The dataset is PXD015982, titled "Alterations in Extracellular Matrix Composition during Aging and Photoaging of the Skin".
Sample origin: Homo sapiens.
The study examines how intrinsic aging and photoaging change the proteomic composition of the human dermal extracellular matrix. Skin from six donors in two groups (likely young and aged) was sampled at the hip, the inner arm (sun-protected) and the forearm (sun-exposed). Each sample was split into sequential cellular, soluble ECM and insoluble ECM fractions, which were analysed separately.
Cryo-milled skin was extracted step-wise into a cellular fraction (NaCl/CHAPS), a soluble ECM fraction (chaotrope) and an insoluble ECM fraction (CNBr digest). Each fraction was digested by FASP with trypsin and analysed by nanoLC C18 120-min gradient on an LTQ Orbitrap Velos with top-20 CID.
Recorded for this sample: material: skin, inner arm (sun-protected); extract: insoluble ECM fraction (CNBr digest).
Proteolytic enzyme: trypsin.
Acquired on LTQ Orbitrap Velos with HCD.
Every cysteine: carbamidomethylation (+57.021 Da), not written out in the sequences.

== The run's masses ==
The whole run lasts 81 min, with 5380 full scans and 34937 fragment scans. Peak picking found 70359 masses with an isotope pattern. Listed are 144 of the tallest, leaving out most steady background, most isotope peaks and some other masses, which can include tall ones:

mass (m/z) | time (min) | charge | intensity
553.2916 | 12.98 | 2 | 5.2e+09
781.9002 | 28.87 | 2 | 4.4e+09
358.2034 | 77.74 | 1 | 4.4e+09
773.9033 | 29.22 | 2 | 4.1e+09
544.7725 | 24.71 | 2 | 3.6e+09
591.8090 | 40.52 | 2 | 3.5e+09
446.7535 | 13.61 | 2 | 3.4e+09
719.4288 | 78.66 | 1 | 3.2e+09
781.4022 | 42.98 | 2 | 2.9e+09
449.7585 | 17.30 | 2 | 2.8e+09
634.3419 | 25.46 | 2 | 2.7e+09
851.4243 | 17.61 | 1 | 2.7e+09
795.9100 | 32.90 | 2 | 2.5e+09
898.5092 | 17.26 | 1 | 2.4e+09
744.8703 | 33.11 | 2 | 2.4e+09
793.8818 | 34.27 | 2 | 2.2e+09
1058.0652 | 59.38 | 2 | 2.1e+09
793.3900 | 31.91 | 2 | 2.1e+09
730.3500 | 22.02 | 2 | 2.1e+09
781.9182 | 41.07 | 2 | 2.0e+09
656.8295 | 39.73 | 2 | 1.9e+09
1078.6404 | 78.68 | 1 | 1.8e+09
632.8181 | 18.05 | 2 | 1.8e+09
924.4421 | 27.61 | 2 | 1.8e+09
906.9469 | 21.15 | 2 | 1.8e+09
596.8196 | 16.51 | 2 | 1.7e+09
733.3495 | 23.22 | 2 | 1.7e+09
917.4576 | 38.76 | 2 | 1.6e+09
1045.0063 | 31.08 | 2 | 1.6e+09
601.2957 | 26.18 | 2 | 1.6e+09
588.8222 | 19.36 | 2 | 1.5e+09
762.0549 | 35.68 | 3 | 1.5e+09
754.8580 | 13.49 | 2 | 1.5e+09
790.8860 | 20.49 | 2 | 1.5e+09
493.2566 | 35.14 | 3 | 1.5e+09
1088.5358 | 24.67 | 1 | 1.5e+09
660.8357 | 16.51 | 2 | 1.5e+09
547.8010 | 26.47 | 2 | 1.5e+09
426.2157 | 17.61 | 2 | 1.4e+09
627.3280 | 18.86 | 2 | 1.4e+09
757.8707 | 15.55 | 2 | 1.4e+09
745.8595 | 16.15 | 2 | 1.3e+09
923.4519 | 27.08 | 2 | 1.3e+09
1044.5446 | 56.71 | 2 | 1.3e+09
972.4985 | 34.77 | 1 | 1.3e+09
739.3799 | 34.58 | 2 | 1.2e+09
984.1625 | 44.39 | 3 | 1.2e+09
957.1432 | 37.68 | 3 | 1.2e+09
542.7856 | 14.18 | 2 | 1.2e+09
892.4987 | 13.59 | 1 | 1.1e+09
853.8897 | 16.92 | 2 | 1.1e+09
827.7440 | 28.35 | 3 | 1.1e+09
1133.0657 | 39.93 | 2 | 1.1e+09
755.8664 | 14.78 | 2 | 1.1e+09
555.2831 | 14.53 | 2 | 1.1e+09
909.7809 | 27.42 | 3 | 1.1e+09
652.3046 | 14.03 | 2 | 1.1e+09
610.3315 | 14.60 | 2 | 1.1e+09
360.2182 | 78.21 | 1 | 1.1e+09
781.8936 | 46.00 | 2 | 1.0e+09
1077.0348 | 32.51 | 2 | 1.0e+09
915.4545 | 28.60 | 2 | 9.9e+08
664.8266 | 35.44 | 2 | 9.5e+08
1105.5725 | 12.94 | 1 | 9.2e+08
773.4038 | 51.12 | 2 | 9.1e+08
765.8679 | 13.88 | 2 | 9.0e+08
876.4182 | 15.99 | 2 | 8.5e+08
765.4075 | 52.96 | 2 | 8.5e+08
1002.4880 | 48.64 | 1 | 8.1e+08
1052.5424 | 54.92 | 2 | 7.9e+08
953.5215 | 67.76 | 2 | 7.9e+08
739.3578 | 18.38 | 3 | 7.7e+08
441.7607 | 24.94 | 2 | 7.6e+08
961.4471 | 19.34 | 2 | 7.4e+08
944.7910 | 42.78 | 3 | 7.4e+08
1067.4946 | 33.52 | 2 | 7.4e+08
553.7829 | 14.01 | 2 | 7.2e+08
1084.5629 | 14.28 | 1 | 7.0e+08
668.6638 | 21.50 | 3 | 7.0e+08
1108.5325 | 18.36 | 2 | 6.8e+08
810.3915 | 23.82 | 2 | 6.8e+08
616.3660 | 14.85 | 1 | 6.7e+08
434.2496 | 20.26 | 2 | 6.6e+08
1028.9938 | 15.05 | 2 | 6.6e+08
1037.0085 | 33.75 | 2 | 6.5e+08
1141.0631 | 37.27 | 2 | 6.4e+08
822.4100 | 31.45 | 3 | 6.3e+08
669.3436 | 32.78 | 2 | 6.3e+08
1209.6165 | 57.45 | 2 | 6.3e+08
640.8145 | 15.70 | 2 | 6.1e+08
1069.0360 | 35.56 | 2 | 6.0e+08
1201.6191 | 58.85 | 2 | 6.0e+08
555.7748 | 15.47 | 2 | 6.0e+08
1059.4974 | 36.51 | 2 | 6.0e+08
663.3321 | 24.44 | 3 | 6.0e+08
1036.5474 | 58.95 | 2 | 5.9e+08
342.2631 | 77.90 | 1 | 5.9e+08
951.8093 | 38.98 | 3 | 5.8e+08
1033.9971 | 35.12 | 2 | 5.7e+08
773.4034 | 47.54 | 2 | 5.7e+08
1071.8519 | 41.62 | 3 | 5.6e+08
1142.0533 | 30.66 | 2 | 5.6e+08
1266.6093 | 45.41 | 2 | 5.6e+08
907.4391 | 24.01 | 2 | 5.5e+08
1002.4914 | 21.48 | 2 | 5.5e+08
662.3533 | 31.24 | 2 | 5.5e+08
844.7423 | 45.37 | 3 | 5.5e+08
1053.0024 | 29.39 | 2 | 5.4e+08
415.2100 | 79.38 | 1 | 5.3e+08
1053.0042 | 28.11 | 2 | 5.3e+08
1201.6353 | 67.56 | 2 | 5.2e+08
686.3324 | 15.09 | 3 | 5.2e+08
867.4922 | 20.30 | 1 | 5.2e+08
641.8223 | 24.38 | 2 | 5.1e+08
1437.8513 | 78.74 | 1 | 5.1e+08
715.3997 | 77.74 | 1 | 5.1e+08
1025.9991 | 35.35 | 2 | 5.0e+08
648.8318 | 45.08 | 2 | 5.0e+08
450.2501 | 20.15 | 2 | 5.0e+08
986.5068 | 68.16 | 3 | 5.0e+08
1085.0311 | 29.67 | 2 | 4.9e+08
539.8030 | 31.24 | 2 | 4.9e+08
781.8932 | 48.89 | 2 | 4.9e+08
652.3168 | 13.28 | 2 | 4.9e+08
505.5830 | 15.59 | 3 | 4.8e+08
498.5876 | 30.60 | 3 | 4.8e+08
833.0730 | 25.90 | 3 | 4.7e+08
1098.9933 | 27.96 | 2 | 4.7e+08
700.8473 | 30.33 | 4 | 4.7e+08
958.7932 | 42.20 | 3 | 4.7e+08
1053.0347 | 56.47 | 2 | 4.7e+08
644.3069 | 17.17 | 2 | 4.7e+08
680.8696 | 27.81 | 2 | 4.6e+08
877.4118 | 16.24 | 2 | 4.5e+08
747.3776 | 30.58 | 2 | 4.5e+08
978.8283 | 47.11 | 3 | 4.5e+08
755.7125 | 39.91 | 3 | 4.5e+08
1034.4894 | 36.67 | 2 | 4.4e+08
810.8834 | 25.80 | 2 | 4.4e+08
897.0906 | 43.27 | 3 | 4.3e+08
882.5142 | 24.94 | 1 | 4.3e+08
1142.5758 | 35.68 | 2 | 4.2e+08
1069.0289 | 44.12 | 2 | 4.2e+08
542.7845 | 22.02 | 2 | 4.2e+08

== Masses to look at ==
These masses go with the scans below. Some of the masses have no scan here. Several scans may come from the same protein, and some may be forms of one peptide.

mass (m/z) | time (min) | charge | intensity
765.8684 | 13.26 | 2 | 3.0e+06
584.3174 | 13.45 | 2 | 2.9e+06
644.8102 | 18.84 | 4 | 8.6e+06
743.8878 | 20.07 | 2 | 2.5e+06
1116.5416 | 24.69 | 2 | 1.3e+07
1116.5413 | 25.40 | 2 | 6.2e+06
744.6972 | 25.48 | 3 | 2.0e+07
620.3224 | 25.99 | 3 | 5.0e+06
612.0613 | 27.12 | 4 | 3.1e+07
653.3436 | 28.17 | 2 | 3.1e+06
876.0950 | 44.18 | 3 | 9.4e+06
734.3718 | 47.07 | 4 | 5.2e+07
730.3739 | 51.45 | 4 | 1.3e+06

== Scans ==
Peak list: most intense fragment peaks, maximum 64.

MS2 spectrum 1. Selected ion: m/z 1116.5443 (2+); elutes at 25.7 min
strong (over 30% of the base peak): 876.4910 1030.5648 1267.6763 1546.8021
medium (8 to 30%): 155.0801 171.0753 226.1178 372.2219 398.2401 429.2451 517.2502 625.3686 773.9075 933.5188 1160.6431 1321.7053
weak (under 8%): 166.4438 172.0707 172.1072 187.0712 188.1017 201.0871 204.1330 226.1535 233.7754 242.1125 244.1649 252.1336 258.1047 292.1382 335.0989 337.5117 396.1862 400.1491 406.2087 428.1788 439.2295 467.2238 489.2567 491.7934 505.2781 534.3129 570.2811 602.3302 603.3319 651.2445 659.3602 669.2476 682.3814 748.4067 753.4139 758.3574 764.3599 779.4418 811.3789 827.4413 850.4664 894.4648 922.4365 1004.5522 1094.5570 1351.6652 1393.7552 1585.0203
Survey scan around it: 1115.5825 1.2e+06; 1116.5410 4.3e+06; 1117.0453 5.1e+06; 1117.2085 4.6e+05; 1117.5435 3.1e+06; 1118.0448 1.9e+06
Ranking:
1. GENGSP[Oxidation]GAPGAPGHPGPPGPVGPAGK, probability 70%
2. none of these, probability 30%
From: Collagen alpha-1(III) chain (COL3A1, P02461), if the peptide is right
Explained peaks:
  204.1330 y2
  372.2219 y4
  429.2451 y5
  625.3686 y7
  682.3814 y8
  779.4418 y9
  876.4910 y10
  933.5188 y11
  1030.5648 y12
  1321.7053 y15
  1546.8021 y18
  773.9075 y18 2+
  894.4648 y21 2+
  187.0712 b2
  669.2476 b8-NH3
  922.4365 b22-NH3 2+
  155.0801 int(PG)
  171.0753 int(P[Oxidation]G)
  172.0707 int(NG)
  201.0871 int(SP[Oxidation])
  226.1178 int(GAP)
  242.1125 int(P[Oxidation]GA)
  252.1336 int(PGP)
  258.1047 int(GSP[Oxidation])
  292.1382 int(PGH)
  396.1862 int(P[Oxidation]GAPG)
  406.2087 int(PGPPG)
  467.2238 int(P[Oxidation]GAPGA)
  505.2781 int(PPGPVG)
  517.2502 int(PGAPGH)

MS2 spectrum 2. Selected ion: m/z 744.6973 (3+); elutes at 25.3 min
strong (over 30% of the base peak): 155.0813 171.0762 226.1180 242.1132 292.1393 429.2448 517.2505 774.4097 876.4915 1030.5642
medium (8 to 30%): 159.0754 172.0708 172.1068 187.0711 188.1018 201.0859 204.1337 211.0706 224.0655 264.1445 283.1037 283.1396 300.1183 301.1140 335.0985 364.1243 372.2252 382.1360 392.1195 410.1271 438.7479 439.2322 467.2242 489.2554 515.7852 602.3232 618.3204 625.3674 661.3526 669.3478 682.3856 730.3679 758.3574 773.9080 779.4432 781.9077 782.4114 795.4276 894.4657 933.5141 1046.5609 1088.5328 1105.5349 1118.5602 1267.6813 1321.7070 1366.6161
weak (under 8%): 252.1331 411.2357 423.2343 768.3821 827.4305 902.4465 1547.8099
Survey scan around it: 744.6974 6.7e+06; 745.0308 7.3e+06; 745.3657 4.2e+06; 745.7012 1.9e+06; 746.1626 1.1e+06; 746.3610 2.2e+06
Ranking:
1. GENGSP[Oxidation]GAPGAPGHPGPPGPVGPAGK, probability 40%
2. GENGSPGAP[Oxidation]GAPGHPGPPGPVGPAGK, probability 30%
3. none of these, probability 30%
From: Collagen alpha-1(III) chain (COL3A1, P02461), if the peptide is right
Explained peaks for the first candidate:
  204.1337 y2
  372.2252 y4
  429.2448 y5
  625.3674 y7
  682.3856 y8
  779.4432 y9
  876.4915 y10
  438.7479 y10 2+
  933.5141 y11
  1030.5642 y12
  515.7852 y12 2+
  1321.7070 y15
  661.3526 y15 2+
  773.9080 y18 2+
  894.4657 y21 2+
  187.0711 b2
  301.1140 b3
  283.1037 b3-H2O
  159.0754 a2
  155.0813 int(PG)
  171.0762 int(P[Oxidation]G)
  172.0708 int(NG)
  201.0859 int(SP[Oxidation])
  226.1180 int(GAP)
  242.1132 int(P[Oxidation]GA)
  252.1331 int(PGP)
  283.1396 int(GAPG)
  292.1393 int(PGH)
  467.2242 int(P[Oxidation]GAPGA)
  517.2505 int(PGAPGH)
  774.4097 y18 2+ iso1

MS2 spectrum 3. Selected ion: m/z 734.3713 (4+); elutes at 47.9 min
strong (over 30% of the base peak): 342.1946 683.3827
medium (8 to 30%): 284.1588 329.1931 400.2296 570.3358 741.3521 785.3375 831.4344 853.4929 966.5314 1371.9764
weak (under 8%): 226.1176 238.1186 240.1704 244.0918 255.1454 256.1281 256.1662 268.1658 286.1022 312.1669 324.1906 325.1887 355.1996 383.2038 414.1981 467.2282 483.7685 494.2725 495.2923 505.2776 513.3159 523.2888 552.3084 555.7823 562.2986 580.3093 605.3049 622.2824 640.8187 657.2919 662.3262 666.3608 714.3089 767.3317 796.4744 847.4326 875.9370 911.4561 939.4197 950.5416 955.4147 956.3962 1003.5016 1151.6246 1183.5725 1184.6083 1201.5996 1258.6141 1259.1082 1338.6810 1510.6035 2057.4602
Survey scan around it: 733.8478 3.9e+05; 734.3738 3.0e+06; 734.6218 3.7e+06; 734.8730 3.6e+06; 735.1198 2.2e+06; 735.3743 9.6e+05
Ranking:
1. GPTGPIGPPGPAGQP[Oxidation]GDKGEGGAP[Oxidation]GLP[Oxidation]GIAGPR, probability 30%
2. none of these, probability 70%
From: Collagen alpha-1(III) chain (COL3A1, P02461), if the peptide is right
Explained peaks:
  329.1931 y3
  400.2296 y4
  513.3159 y5
  570.3358 y6
  683.3827 y7
  342.1946 y7 2+
  796.4744 y8
  853.4929 y9
  966.5314 y10
  483.7685 y10 2+
  1151.6246 y13
  875.9370 y19 2+
  256.1281 b3
  523.2888 b6
  580.3093 b7
  831.4344 b10
  1184.6083 b14
  255.1454 y2-NH3
  312.1669 y3-NH3
  383.2038 y4-NH3
  666.3608 y7-NH3
  238.1186 b3-H2O
  505.2776 b6-H2O
  562.2986 b7-H2O
  1259.1082 b29-H2O 2+
  495.2923 a6
  552.3084 a7
  226.1176 int(GPA)
  244.0918 int(GEG)
  268.1658 int(GPI)
  284.1588 int(P[Oxidation]GL)
  286.1022 int(P[Oxidation]GD)
  325.1887 int(GPIG)
  355.1996 int(AP[Oxidation]GL)
  414.1981 int(P[Oxidation]GDK)
  467.2282 int(PAGQP[Oxidation])

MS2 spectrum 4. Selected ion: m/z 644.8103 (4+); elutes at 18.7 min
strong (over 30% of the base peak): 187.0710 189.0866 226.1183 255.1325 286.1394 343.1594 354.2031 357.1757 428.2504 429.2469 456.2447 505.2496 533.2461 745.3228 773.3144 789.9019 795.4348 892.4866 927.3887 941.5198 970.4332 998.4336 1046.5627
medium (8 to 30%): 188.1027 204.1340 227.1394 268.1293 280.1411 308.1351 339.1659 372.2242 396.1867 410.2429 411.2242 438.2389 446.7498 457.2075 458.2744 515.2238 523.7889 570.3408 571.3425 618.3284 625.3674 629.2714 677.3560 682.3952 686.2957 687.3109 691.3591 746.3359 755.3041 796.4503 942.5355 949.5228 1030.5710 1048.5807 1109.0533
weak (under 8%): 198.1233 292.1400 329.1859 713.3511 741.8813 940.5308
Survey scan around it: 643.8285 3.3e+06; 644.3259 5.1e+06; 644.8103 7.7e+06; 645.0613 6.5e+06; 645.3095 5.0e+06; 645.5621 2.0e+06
Ranking:
1. GDRGENGSPGAPGAP[Oxidation]GHPGPP[Oxidation]GPVGPAGK, probability 65%
2. GDRGENGSPGAP[Oxidation]GAPGHPGPP[Oxidation]GPVGPAGK, probability 10%
3. none of these, probability 25%
From: Collagen alpha-1(III) chain (COL3A1, P02461), if the peptide is right
Explained peaks for the first candidate:
  204.1340 y2
  372.2242 y4
  429.2469 y5
  625.3674 y7
  682.3952 y8
  795.4348 y9
  892.4866 y10
  446.7498 y10 2+
  949.5228 y11
  1046.5627 y12
  523.7889 y12 2+
  677.3560 y15 2+
  789.9019 y18 2+
  515.2238 b5
  629.2714 b6
  686.2957 b7
  773.3144 b8
  927.3887 b10
  998.4336 b11
  438.2389 y10-NH3 2+
  755.3041 b8-H2O
  745.3228 a8
  970.4332 a11
  226.1183 int(PGA)
  268.1293 int(GPP[Oxidation])
  292.1400 int(GHP)
  308.1351 int(P[Oxidation]GH)
  339.1659 int(PGAP[Oxidation])
  396.1867 int(PGAP[Oxidation]G)
  533.2461 int(PGAP[Oxidation]GH)
  687.3109 b7 iso1
  746.3359 a8 iso1
  796.4503 y9 iso1

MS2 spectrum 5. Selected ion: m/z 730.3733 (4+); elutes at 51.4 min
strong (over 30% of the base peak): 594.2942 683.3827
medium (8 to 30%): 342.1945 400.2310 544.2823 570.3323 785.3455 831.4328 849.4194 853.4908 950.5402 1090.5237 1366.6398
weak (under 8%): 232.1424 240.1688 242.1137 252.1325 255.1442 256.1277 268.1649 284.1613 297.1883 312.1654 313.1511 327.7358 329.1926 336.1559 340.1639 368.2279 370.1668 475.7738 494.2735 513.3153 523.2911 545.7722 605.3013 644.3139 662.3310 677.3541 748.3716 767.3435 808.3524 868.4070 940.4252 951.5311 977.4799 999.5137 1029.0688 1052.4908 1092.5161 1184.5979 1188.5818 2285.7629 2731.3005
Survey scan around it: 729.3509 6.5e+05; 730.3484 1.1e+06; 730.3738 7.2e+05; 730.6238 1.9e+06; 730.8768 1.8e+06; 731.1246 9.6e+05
Ranking:
1. GPTGPIGPPGPAGQP[Oxidation]GDKGEGGAPGLP[Oxidation]GIAGPR, probability 30%
2. none of these, probability 70%
From: Collagen alpha-1(III) chain (COL3A1, P02461), if the peptide is right
Explained peaks:
  329.1926 y3
  400.2310 y4
  513.3153 y5
  570.3323 y6
  683.3827 y7
  342.1945 y7 2+
  853.4908 y9
  950.5402 y10
  475.7738 y10 2+
  256.1277 b3
  313.1511 b4
  523.2911 b6
  677.3541 b8
  831.4328 b10
  999.5137 b12
  1184.5979 b14
  255.1442 y2-NH3
  312.1654 y3-NH3
  242.1137 int(QP[Oxidation])
  252.1325 int(GPP)
  268.1649 int(GPI)
  284.1613 int(GLP[Oxidation])
  370.1668 int(AGQP[Oxidation])
  951.5311 y10 iso1

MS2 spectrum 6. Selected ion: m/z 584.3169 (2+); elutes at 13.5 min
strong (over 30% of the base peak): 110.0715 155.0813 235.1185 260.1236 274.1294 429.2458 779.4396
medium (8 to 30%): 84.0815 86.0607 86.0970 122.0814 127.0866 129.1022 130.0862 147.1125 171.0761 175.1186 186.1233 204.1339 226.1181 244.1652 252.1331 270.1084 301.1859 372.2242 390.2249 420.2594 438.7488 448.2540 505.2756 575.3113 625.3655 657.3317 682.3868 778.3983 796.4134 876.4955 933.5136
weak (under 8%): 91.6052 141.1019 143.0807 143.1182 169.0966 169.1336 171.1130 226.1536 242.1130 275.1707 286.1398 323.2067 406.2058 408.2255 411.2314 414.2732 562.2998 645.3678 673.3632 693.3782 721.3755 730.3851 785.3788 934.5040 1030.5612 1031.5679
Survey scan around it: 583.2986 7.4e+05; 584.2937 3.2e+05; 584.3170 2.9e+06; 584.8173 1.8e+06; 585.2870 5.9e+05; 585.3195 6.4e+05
Ranking:
1. HPGPPGPVGPAGK, probability 99%
From: Collagen alpha-1(III) chain (COL3A1, P02461)
Explained peaks:
  147.1125 y1
  204.1339 y2
  275.1707 y3
  372.2242 y4
  429.2458 y5
  625.3655 y7
  682.3868 y8
  779.4396 y9
  390.2249 y9 2+
  876.4955 y10
  438.7488 y10 2+
  933.5136 y11
  1030.5612 y12
  235.1185 b2
  796.4134 b9
  129.1022 y1-H2O
  130.0862 y1-NH3
  186.1233 y2-H2O
  274.1294 b3-H2O
  721.3755 b8-H2O
  778.3983 b9-H2O
  575.3113 parent-H2O 2+
  127.0866 int(PG-CO)
  141.1019 int(PA-CO)
  155.0813 int(PG)
  169.0966 int(PA)
  226.1181 int(GPA)
  252.1331 int(PGP)
  406.2058 int(PGPPG)
  408.2255 int(PGPVG)
  448.2540 int(PPGPV)
  505.2756 int(PPGPVG)
  84.0815 imm. K-NH3
  110.0715 imm. H
  934.5040 y11 iso1

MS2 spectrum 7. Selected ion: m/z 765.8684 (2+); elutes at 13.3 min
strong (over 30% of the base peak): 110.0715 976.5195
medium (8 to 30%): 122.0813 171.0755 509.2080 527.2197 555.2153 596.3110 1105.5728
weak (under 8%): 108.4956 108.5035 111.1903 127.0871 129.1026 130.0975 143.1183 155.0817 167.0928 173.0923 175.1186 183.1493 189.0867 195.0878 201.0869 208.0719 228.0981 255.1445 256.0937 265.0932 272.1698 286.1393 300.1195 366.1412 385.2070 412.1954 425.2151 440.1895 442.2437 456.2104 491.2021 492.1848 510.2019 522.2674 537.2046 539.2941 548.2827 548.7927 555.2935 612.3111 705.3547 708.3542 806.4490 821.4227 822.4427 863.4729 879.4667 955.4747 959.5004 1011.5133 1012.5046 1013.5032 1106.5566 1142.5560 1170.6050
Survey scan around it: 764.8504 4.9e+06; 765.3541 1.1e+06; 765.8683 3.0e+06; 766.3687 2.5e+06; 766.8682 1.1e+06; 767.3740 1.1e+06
Ranking:
1. DGTSGHP[Oxidation]GPIGPP[Oxidation]GPR, probability 70%
2. none of these, probability 30%
From: Collagen alpha-1(III) chain (COL3A1, P02461), if the peptide is right
Explained peaks:
  175.1186 y1
  272.1698 y2
  442.2437 y4
  539.2941 y5
  596.3110 y6
  806.4490 y8
  863.4729 y9
  976.5195 y10
  1170.6050 y12
  708.3542 y15 2+
  555.2153 b6
  255.1445 y2-NH3
  425.2151 y4-NH3
  522.2674 y5-NH3
  959.5004 y10-NH3
  256.0937 b3-H2O
  537.2046 b6-H2O
  527.2197 a6
  127.0871 int(GP-CO)
  155.0817 int(GP)
  167.0928 int(GH-CO)
  171.0755 int(P[Oxidation]G)
  189.0867 int(TS)
  195.0878 int(GH)
  110.0715 imm. H

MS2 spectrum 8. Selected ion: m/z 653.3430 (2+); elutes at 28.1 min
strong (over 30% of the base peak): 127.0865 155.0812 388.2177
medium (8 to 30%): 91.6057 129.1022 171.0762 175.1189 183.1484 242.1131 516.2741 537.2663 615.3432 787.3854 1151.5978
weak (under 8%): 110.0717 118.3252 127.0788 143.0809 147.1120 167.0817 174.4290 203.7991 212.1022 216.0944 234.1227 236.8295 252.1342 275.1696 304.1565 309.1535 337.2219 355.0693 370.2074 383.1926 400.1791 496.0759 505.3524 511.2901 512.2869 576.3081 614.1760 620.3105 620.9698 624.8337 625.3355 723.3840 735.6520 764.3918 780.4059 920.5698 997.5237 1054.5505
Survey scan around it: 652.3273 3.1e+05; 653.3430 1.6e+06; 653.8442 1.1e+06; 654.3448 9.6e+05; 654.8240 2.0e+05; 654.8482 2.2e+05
Ranking:
1. GPPGPP[Oxidation]GSAALPGSK, probability 35%
2. none of these, probability 65%
From: Collagen alpha-2(IV) chain (COL4A2, P08572), if the peptide is right
Explained peaks:
  147.1120 y1
  388.2177 y4
  997.5237 y11
  1054.5505 y12
  1151.5978 y13
  576.3081 y13 2+
  624.8337 y14 2+
  155.0812 b2
  252.1342 b3
  309.1535 b4
  129.1022 y1-H2O
  370.2074 y4-H2O
  234.1227 b3-H2O
  787.3854 b10-H2O
  127.0865 a2
  143.0809 int(AA)
  171.0762 int(P[Oxidation]G)
  216.0944 int(GSA)
  242.1131 int(PGS)
  400.1791 int(P[Oxidation]GSAA)
  625.3355 y14 2+ iso1

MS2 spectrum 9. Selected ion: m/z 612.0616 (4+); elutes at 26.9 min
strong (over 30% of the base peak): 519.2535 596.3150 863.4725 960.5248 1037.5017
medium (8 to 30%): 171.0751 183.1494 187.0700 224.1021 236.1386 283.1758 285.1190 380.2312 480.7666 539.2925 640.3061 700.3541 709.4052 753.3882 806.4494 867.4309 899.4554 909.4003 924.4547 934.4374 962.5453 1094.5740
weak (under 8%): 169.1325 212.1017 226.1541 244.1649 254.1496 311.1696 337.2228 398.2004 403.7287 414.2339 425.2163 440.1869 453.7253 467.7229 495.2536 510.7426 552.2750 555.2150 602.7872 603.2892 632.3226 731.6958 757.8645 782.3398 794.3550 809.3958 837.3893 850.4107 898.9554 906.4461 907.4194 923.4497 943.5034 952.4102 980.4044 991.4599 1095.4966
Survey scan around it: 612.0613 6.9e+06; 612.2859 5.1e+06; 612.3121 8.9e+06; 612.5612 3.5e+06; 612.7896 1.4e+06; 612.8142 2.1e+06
Ranking:
1. GPVGPSGPPGKDGTSGHPGPIGPP[Oxidation]GPR, probability 70%
2. none of these, probability 30%
From: Collagen alpha-1(III) chain (COL3A1, P02461), if the peptide is right
Explained peaks:
  539.2925 y5
  596.3150 y6
  709.4052 y7
  806.4494 y8
  403.7287 y8 2+
  863.4725 y9
  960.5248 y10
  480.7666 y10 2+
  700.3541 y15 2+
  757.8645 y16 2+
  898.9554 y19 2+
  254.1496 b3
  311.1696 b4
  495.2536 b6
  552.2750 b7
  425.2163 y4-NH3
  943.5034 y10-NH3
  236.1386 b3-H2O
  226.1541 a3
  283.1758 a4
  171.0751 int(P[Oxidation]G)
  380.2312 int(PPGK)
  398.2004 int(PGKD)
  899.4554 y19 2+ iso1

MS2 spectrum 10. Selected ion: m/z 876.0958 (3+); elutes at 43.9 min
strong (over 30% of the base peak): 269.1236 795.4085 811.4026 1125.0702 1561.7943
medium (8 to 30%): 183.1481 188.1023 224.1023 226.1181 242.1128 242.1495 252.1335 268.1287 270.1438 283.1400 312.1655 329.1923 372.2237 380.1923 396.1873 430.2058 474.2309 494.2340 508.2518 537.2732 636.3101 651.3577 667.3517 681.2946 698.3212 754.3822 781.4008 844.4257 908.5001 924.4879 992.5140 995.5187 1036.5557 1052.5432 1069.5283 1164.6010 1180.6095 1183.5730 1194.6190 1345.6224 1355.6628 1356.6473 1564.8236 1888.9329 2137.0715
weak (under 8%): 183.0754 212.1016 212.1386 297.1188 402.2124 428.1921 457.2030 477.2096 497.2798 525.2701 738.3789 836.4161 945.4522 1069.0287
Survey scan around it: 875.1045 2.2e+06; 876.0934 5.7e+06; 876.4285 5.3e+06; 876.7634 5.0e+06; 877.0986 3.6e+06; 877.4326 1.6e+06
Ranking:
1. GFPGNPGAPGSPGPAGQQGAIGSP[Oxidation]GPAGPR, probability 35%
2. none of these, probability 65%
From: Collagen alpha-1(III) chain (COL3A1, P02461), if the peptide is right
Explained peaks:
  329.1923 y3
  497.2798 y5
  667.3517 y7
  754.3822 y8
  811.4026 y9
  924.4879 y10
  995.5187 y11
  1052.5432 y12
  1180.6095 y13
  844.4257 y19 2+
  698.3212 b8
  312.1655 y3-NH3
  537.2732 y6-NH3
  1069.0287 y25-NH3 2+
  681.2946 b8-NH3
  224.1023 int(PGS-H2O)
  226.1181 int(PGA)
  242.1128 int(PGS)
  242.1495 int(GAI)
  252.1335 int(PGP)
  268.1287 int(P[Oxidation]GP)
  269.1236 int(PGN)
  283.1400 int(GAPG)
  380.1923 int(PGAPG)
  396.1873 int(PGSPG)
  494.2340 int(PGNPGA)
  508.2518 int(PGPAGQ)
  1069.5283 y25-NH3 2+ iso1

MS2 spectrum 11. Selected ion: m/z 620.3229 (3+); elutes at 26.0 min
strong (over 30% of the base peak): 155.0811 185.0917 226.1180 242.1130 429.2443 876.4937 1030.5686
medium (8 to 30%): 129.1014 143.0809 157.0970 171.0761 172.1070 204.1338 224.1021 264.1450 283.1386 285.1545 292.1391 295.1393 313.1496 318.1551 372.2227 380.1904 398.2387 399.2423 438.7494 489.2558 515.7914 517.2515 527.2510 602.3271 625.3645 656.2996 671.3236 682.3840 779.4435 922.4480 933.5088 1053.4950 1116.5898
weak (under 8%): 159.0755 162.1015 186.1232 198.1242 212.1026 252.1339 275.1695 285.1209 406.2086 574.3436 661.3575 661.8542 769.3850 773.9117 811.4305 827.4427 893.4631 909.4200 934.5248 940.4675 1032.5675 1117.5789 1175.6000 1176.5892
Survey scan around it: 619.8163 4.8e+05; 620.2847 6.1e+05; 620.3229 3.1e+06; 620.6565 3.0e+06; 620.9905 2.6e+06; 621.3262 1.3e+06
Compared with scan 6, the neutral mass is about 691.33 Da heavier. Recurring here: scan 6's y5, y7, y8, y9, y10, y10 2+, y11 and y12.
Ranking:
1. SPGAPGAPGHPGPPGPVGPAGK, probability 99%
From: Collagen alpha-1(III) chain (COL3A1, P02461)
Explained peaks:
  204.1338 y2
  275.1695 y3
  372.2227 y4
  429.2443 y5
  625.3645 y7
  682.3840 y8
  779.4435 y9
  876.4937 y10
  438.7494 y10 2+
  933.5088 y11
  1030.5686 y12
  515.7914 y12 2+
  661.3575 y15 2+
  773.9117 y18 2+
  185.0917 b2
  242.1130 b3
  313.1496 b4
  129.1014 y1-H2O
  186.1232 y2-H2O
  224.1021 b3-H2O
  295.1393 b4-H2O
  157.0970 a2
  285.1545 a4
  155.0811 int(PG)
  226.1180 int(PGA)
  252.1339 int(PGP)
  283.1386 int(GAPG)
  292.1391 int(PGH)
  380.1904 int(PGAPG)
  406.2086 int(PGPPG)
  517.2515 int(PGAPGH)
  661.8542 y15 2+ iso1
  934.5248 y11 iso1

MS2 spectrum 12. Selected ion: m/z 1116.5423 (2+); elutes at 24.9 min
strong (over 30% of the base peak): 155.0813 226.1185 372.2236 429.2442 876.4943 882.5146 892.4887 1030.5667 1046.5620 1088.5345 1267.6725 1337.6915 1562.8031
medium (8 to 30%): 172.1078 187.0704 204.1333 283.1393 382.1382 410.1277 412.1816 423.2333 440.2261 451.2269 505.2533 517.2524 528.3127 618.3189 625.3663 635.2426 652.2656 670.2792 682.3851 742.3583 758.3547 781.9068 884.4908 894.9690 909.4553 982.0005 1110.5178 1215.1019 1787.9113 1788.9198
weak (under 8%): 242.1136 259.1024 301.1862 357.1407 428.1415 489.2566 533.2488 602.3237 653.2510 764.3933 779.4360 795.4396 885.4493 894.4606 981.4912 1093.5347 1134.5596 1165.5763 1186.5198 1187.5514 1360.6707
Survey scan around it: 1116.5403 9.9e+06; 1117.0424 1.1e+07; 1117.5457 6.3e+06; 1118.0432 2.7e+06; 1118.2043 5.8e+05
Ranking:
1. GENGSPGAPGAPGHP[Oxidation]GPPGPVGPAGK, probability 40%
2. GENGSPGAPGAPGHPGPP[Oxidation]GPVGPAGK, probability 30%
3. none of these, probability 30%
From: Collagen alpha-1(III) chain (COL3A1, P02461), if the peptide is right
Explained peaks for the first candidate:
  204.1333 y2
  372.2236 y4
  429.2442 y5
  528.3127 y6
  625.3663 y7
  682.3851 y8
  779.4360 y9
  876.4943 y10
  1046.5620 y12
  1337.6915 y15
  1562.8031 y18
  781.9068 y18 2+
  1787.9113 y21
  894.4606 y21 2+
  187.0704 b2
  670.2792 b8
  1186.5198 b14
  428.1415 b5-NH3
  652.2656 b8-H2O
  653.2510 b8-NH3
  226.1185 int(PGA)
  242.1136 int(GSP)
  259.1024 int(NGS)
  283.1393 int(GAPG)
  451.2269 int(PGAPGA)
  517.2524 int(PGAPGH)
  1788.9198 y21 iso1

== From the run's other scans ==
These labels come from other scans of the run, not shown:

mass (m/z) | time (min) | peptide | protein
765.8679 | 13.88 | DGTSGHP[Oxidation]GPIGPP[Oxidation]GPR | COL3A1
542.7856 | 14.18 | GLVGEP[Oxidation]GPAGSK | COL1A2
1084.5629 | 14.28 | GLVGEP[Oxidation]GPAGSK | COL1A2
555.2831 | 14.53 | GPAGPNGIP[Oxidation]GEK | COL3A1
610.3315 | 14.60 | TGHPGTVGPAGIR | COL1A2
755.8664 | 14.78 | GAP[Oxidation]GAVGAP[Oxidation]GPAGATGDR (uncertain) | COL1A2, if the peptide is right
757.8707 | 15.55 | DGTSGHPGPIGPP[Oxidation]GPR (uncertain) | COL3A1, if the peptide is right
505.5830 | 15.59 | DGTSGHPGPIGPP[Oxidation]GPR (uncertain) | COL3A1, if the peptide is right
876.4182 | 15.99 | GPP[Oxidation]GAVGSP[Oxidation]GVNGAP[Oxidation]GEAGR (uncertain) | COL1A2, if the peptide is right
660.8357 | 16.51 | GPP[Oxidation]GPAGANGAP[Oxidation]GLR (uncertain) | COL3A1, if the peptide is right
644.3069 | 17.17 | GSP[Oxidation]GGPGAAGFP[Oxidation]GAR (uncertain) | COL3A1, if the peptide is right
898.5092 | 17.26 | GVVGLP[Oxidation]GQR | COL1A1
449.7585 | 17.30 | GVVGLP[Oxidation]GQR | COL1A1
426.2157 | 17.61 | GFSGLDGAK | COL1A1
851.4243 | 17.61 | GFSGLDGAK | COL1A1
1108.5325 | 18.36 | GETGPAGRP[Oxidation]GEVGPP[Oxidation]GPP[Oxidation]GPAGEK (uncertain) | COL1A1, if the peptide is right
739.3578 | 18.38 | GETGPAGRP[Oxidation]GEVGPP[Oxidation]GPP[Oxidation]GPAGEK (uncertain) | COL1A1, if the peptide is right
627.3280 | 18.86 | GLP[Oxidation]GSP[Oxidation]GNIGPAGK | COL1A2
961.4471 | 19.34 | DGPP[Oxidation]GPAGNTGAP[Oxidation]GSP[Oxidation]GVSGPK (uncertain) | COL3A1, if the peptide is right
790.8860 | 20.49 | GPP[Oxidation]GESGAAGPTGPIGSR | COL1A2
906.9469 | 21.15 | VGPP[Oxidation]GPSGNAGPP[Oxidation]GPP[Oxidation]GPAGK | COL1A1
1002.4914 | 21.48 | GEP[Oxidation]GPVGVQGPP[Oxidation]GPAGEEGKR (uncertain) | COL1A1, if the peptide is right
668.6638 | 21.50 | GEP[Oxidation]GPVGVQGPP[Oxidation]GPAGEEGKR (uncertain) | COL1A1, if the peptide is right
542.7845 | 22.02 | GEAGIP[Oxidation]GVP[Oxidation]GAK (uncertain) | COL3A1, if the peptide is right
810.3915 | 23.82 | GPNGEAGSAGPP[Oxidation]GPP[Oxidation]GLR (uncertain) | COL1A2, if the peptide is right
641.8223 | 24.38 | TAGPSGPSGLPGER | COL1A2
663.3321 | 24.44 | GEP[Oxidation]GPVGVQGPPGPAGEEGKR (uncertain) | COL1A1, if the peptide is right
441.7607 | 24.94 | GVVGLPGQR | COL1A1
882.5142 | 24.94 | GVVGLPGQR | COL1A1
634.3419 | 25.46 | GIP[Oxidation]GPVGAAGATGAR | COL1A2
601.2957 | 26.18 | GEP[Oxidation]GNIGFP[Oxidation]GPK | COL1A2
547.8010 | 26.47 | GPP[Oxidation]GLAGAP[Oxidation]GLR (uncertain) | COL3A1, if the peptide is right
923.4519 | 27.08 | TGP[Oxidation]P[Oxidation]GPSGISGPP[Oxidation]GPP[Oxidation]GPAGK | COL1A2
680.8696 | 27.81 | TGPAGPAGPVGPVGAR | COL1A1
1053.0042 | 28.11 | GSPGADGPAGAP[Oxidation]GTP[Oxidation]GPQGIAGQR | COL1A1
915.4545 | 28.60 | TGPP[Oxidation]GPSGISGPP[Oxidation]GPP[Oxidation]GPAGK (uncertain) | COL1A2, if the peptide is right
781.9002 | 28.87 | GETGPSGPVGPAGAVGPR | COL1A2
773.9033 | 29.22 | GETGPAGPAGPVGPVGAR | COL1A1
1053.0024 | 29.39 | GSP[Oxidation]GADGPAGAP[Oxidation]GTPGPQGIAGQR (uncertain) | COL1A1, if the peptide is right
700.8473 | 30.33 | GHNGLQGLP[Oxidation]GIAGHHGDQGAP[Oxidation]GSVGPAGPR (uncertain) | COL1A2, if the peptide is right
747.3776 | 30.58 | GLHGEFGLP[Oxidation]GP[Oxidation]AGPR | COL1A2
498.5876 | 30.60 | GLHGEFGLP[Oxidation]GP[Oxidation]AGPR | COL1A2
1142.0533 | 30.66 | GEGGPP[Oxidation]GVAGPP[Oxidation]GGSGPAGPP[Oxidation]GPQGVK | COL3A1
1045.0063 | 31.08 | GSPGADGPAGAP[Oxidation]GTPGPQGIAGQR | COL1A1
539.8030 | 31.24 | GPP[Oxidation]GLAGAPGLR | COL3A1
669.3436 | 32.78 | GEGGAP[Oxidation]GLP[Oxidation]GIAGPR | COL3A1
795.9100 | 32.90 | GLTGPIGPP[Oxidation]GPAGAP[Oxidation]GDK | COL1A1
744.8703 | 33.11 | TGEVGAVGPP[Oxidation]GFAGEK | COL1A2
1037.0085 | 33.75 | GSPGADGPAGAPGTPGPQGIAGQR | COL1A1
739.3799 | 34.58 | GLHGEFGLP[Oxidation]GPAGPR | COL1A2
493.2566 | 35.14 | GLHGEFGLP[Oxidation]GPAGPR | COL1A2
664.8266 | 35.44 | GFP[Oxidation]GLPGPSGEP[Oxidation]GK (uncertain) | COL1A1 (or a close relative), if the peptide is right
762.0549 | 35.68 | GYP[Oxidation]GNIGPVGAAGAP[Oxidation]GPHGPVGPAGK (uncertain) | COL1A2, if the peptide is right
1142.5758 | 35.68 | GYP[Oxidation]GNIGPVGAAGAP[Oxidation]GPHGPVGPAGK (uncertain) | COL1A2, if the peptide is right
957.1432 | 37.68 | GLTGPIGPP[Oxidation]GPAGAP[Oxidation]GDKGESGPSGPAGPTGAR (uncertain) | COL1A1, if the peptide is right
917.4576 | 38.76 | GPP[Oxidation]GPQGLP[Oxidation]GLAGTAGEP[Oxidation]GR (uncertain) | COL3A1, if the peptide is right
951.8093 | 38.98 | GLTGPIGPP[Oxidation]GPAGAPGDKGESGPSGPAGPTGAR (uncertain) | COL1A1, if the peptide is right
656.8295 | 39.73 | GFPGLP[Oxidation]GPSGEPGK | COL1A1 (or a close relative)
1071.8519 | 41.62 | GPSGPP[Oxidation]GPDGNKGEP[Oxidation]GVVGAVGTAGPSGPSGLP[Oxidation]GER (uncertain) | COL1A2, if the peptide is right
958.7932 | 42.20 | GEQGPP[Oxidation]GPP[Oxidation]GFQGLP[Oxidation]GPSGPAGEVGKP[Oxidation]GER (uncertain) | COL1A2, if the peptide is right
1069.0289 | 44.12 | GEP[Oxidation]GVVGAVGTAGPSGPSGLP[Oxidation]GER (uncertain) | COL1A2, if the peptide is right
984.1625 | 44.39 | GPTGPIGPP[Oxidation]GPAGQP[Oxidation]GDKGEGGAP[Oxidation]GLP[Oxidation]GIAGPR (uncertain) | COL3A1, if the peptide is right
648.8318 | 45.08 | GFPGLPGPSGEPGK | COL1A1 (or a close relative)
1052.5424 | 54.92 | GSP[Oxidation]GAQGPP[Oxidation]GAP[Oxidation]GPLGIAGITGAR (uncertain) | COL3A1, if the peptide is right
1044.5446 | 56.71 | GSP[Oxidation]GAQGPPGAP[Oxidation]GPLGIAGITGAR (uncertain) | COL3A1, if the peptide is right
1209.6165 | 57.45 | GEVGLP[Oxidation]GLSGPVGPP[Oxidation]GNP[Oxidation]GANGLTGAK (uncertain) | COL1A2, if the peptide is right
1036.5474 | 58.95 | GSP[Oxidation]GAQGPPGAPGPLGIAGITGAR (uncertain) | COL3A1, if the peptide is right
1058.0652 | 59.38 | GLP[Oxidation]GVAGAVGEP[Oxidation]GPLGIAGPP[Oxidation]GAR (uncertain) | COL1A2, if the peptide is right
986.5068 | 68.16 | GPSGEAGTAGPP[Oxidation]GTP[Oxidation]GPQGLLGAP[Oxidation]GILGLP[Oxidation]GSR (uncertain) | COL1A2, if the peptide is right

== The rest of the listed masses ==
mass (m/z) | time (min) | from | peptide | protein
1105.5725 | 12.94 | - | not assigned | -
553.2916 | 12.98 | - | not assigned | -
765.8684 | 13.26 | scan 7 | DGTSGHP[Oxidation]GPIGPP[Oxidation]GPR (uncertain) | COL3A1, if the peptide is right
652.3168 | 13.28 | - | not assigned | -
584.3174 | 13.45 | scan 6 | HPGPPGPVGPAGK | COL3A1
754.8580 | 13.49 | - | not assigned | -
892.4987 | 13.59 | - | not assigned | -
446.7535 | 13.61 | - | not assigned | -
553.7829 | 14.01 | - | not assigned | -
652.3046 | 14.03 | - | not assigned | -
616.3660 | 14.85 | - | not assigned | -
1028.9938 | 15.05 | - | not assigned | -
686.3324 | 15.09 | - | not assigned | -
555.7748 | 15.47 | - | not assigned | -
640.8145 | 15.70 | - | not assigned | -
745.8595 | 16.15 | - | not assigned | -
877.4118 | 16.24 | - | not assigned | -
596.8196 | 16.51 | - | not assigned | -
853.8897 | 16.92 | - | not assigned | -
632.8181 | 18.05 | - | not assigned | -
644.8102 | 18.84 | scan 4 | GDRGENGSPGAPGAP[Oxidation]GHPGPP[Oxidation]GPVGPAGK (uncertain) | COL3A1, if the peptide is right
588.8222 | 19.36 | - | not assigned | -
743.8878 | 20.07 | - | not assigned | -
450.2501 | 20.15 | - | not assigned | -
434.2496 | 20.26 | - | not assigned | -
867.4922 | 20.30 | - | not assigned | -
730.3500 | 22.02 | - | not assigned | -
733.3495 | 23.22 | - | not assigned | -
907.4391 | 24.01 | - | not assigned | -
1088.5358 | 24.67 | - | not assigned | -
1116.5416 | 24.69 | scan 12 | GENGSPGAPGAPGHP[Oxidation]GPPGPVGPAGK (only a guess) | COL3A1, if the peptide is right
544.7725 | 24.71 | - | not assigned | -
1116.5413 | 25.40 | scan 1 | GENGSP[Oxidation]GAPGAPGHPGPPGPVGPAGK (uncertain) | COL3A1, if the peptide is right
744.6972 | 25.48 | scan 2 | GENGSP[Oxidation]GAPGAPGHPGPPGPVGPAGK (only a guess) | COL3A1, if the peptide is right
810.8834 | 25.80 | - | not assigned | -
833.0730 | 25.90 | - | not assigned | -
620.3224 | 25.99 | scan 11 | SPGAPGAPGHPGPPGPVGPAGK | COL3A1
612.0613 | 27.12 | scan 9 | GPVGPSGPPGKDGTSGHPGPIGPP[Oxidation]GPR (uncertain) | COL3A1, if the peptide is right
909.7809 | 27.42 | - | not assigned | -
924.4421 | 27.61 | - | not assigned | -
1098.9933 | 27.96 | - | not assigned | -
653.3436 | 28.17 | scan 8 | GPPGPP[Oxidation]GSAALPGSK (only a guess) | COL4A2, if the peptide is right
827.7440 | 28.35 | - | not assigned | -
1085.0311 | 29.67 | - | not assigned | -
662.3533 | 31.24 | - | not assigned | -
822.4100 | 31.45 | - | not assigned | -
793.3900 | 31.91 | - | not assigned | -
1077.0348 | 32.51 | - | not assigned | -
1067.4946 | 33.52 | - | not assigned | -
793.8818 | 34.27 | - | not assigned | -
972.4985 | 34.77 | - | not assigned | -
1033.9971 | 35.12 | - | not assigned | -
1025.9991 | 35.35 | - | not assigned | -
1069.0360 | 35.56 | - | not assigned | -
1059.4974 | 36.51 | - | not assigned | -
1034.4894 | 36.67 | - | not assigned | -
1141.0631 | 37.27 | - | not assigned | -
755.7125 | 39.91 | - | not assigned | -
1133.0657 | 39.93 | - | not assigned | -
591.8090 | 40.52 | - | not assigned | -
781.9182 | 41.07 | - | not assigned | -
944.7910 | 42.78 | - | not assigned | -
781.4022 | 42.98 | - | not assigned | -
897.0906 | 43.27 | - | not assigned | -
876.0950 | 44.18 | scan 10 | GFPGNPGAPGSPGPAGQQGAIGSP[Oxidation]GPAGPR (only a guess) | COL3A1, if the peptide is right
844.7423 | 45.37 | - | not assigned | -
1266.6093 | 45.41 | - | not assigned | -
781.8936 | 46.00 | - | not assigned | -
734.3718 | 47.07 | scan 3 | GPTGPIGPPGPAGQP[Oxidation]GDKGEGGAP[Oxidation]GLP[Oxidation]GIAGPR (only a guess) | COL3A1, if the peptide is right
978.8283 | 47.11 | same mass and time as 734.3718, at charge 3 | GPTGPIGPPGPAGQP[Oxidation]GDKGEGGAP[Oxidation]GLP[Oxidation]GIAGPR (only a guess) | COL3A1, if the peptide is right
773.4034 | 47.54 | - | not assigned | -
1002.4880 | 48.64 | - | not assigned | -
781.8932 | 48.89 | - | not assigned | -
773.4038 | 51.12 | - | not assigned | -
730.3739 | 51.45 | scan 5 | GPTGPIGPPGPAGQP[Oxidation]GDKGEGGAPGLP[Oxidation]GIAGPR (only a guess) | COL3A1, if the peptide is right
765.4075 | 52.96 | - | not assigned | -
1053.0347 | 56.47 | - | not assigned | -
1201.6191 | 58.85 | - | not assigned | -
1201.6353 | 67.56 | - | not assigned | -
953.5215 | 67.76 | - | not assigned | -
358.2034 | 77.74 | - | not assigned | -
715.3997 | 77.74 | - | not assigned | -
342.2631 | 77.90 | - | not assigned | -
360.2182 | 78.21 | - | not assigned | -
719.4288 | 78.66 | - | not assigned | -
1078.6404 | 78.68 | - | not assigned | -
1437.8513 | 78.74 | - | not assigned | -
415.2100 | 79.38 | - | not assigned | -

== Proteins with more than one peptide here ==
- Scans 6 and 11: 2 peptides of Collagen alpha-1(III) chain (COL3A1, P02461). These scans cover residues 1039-1060 of its 1466 residues. Scans 1, 2, 3, 4, 5, 7, 9, 10 and 12 may belong here too.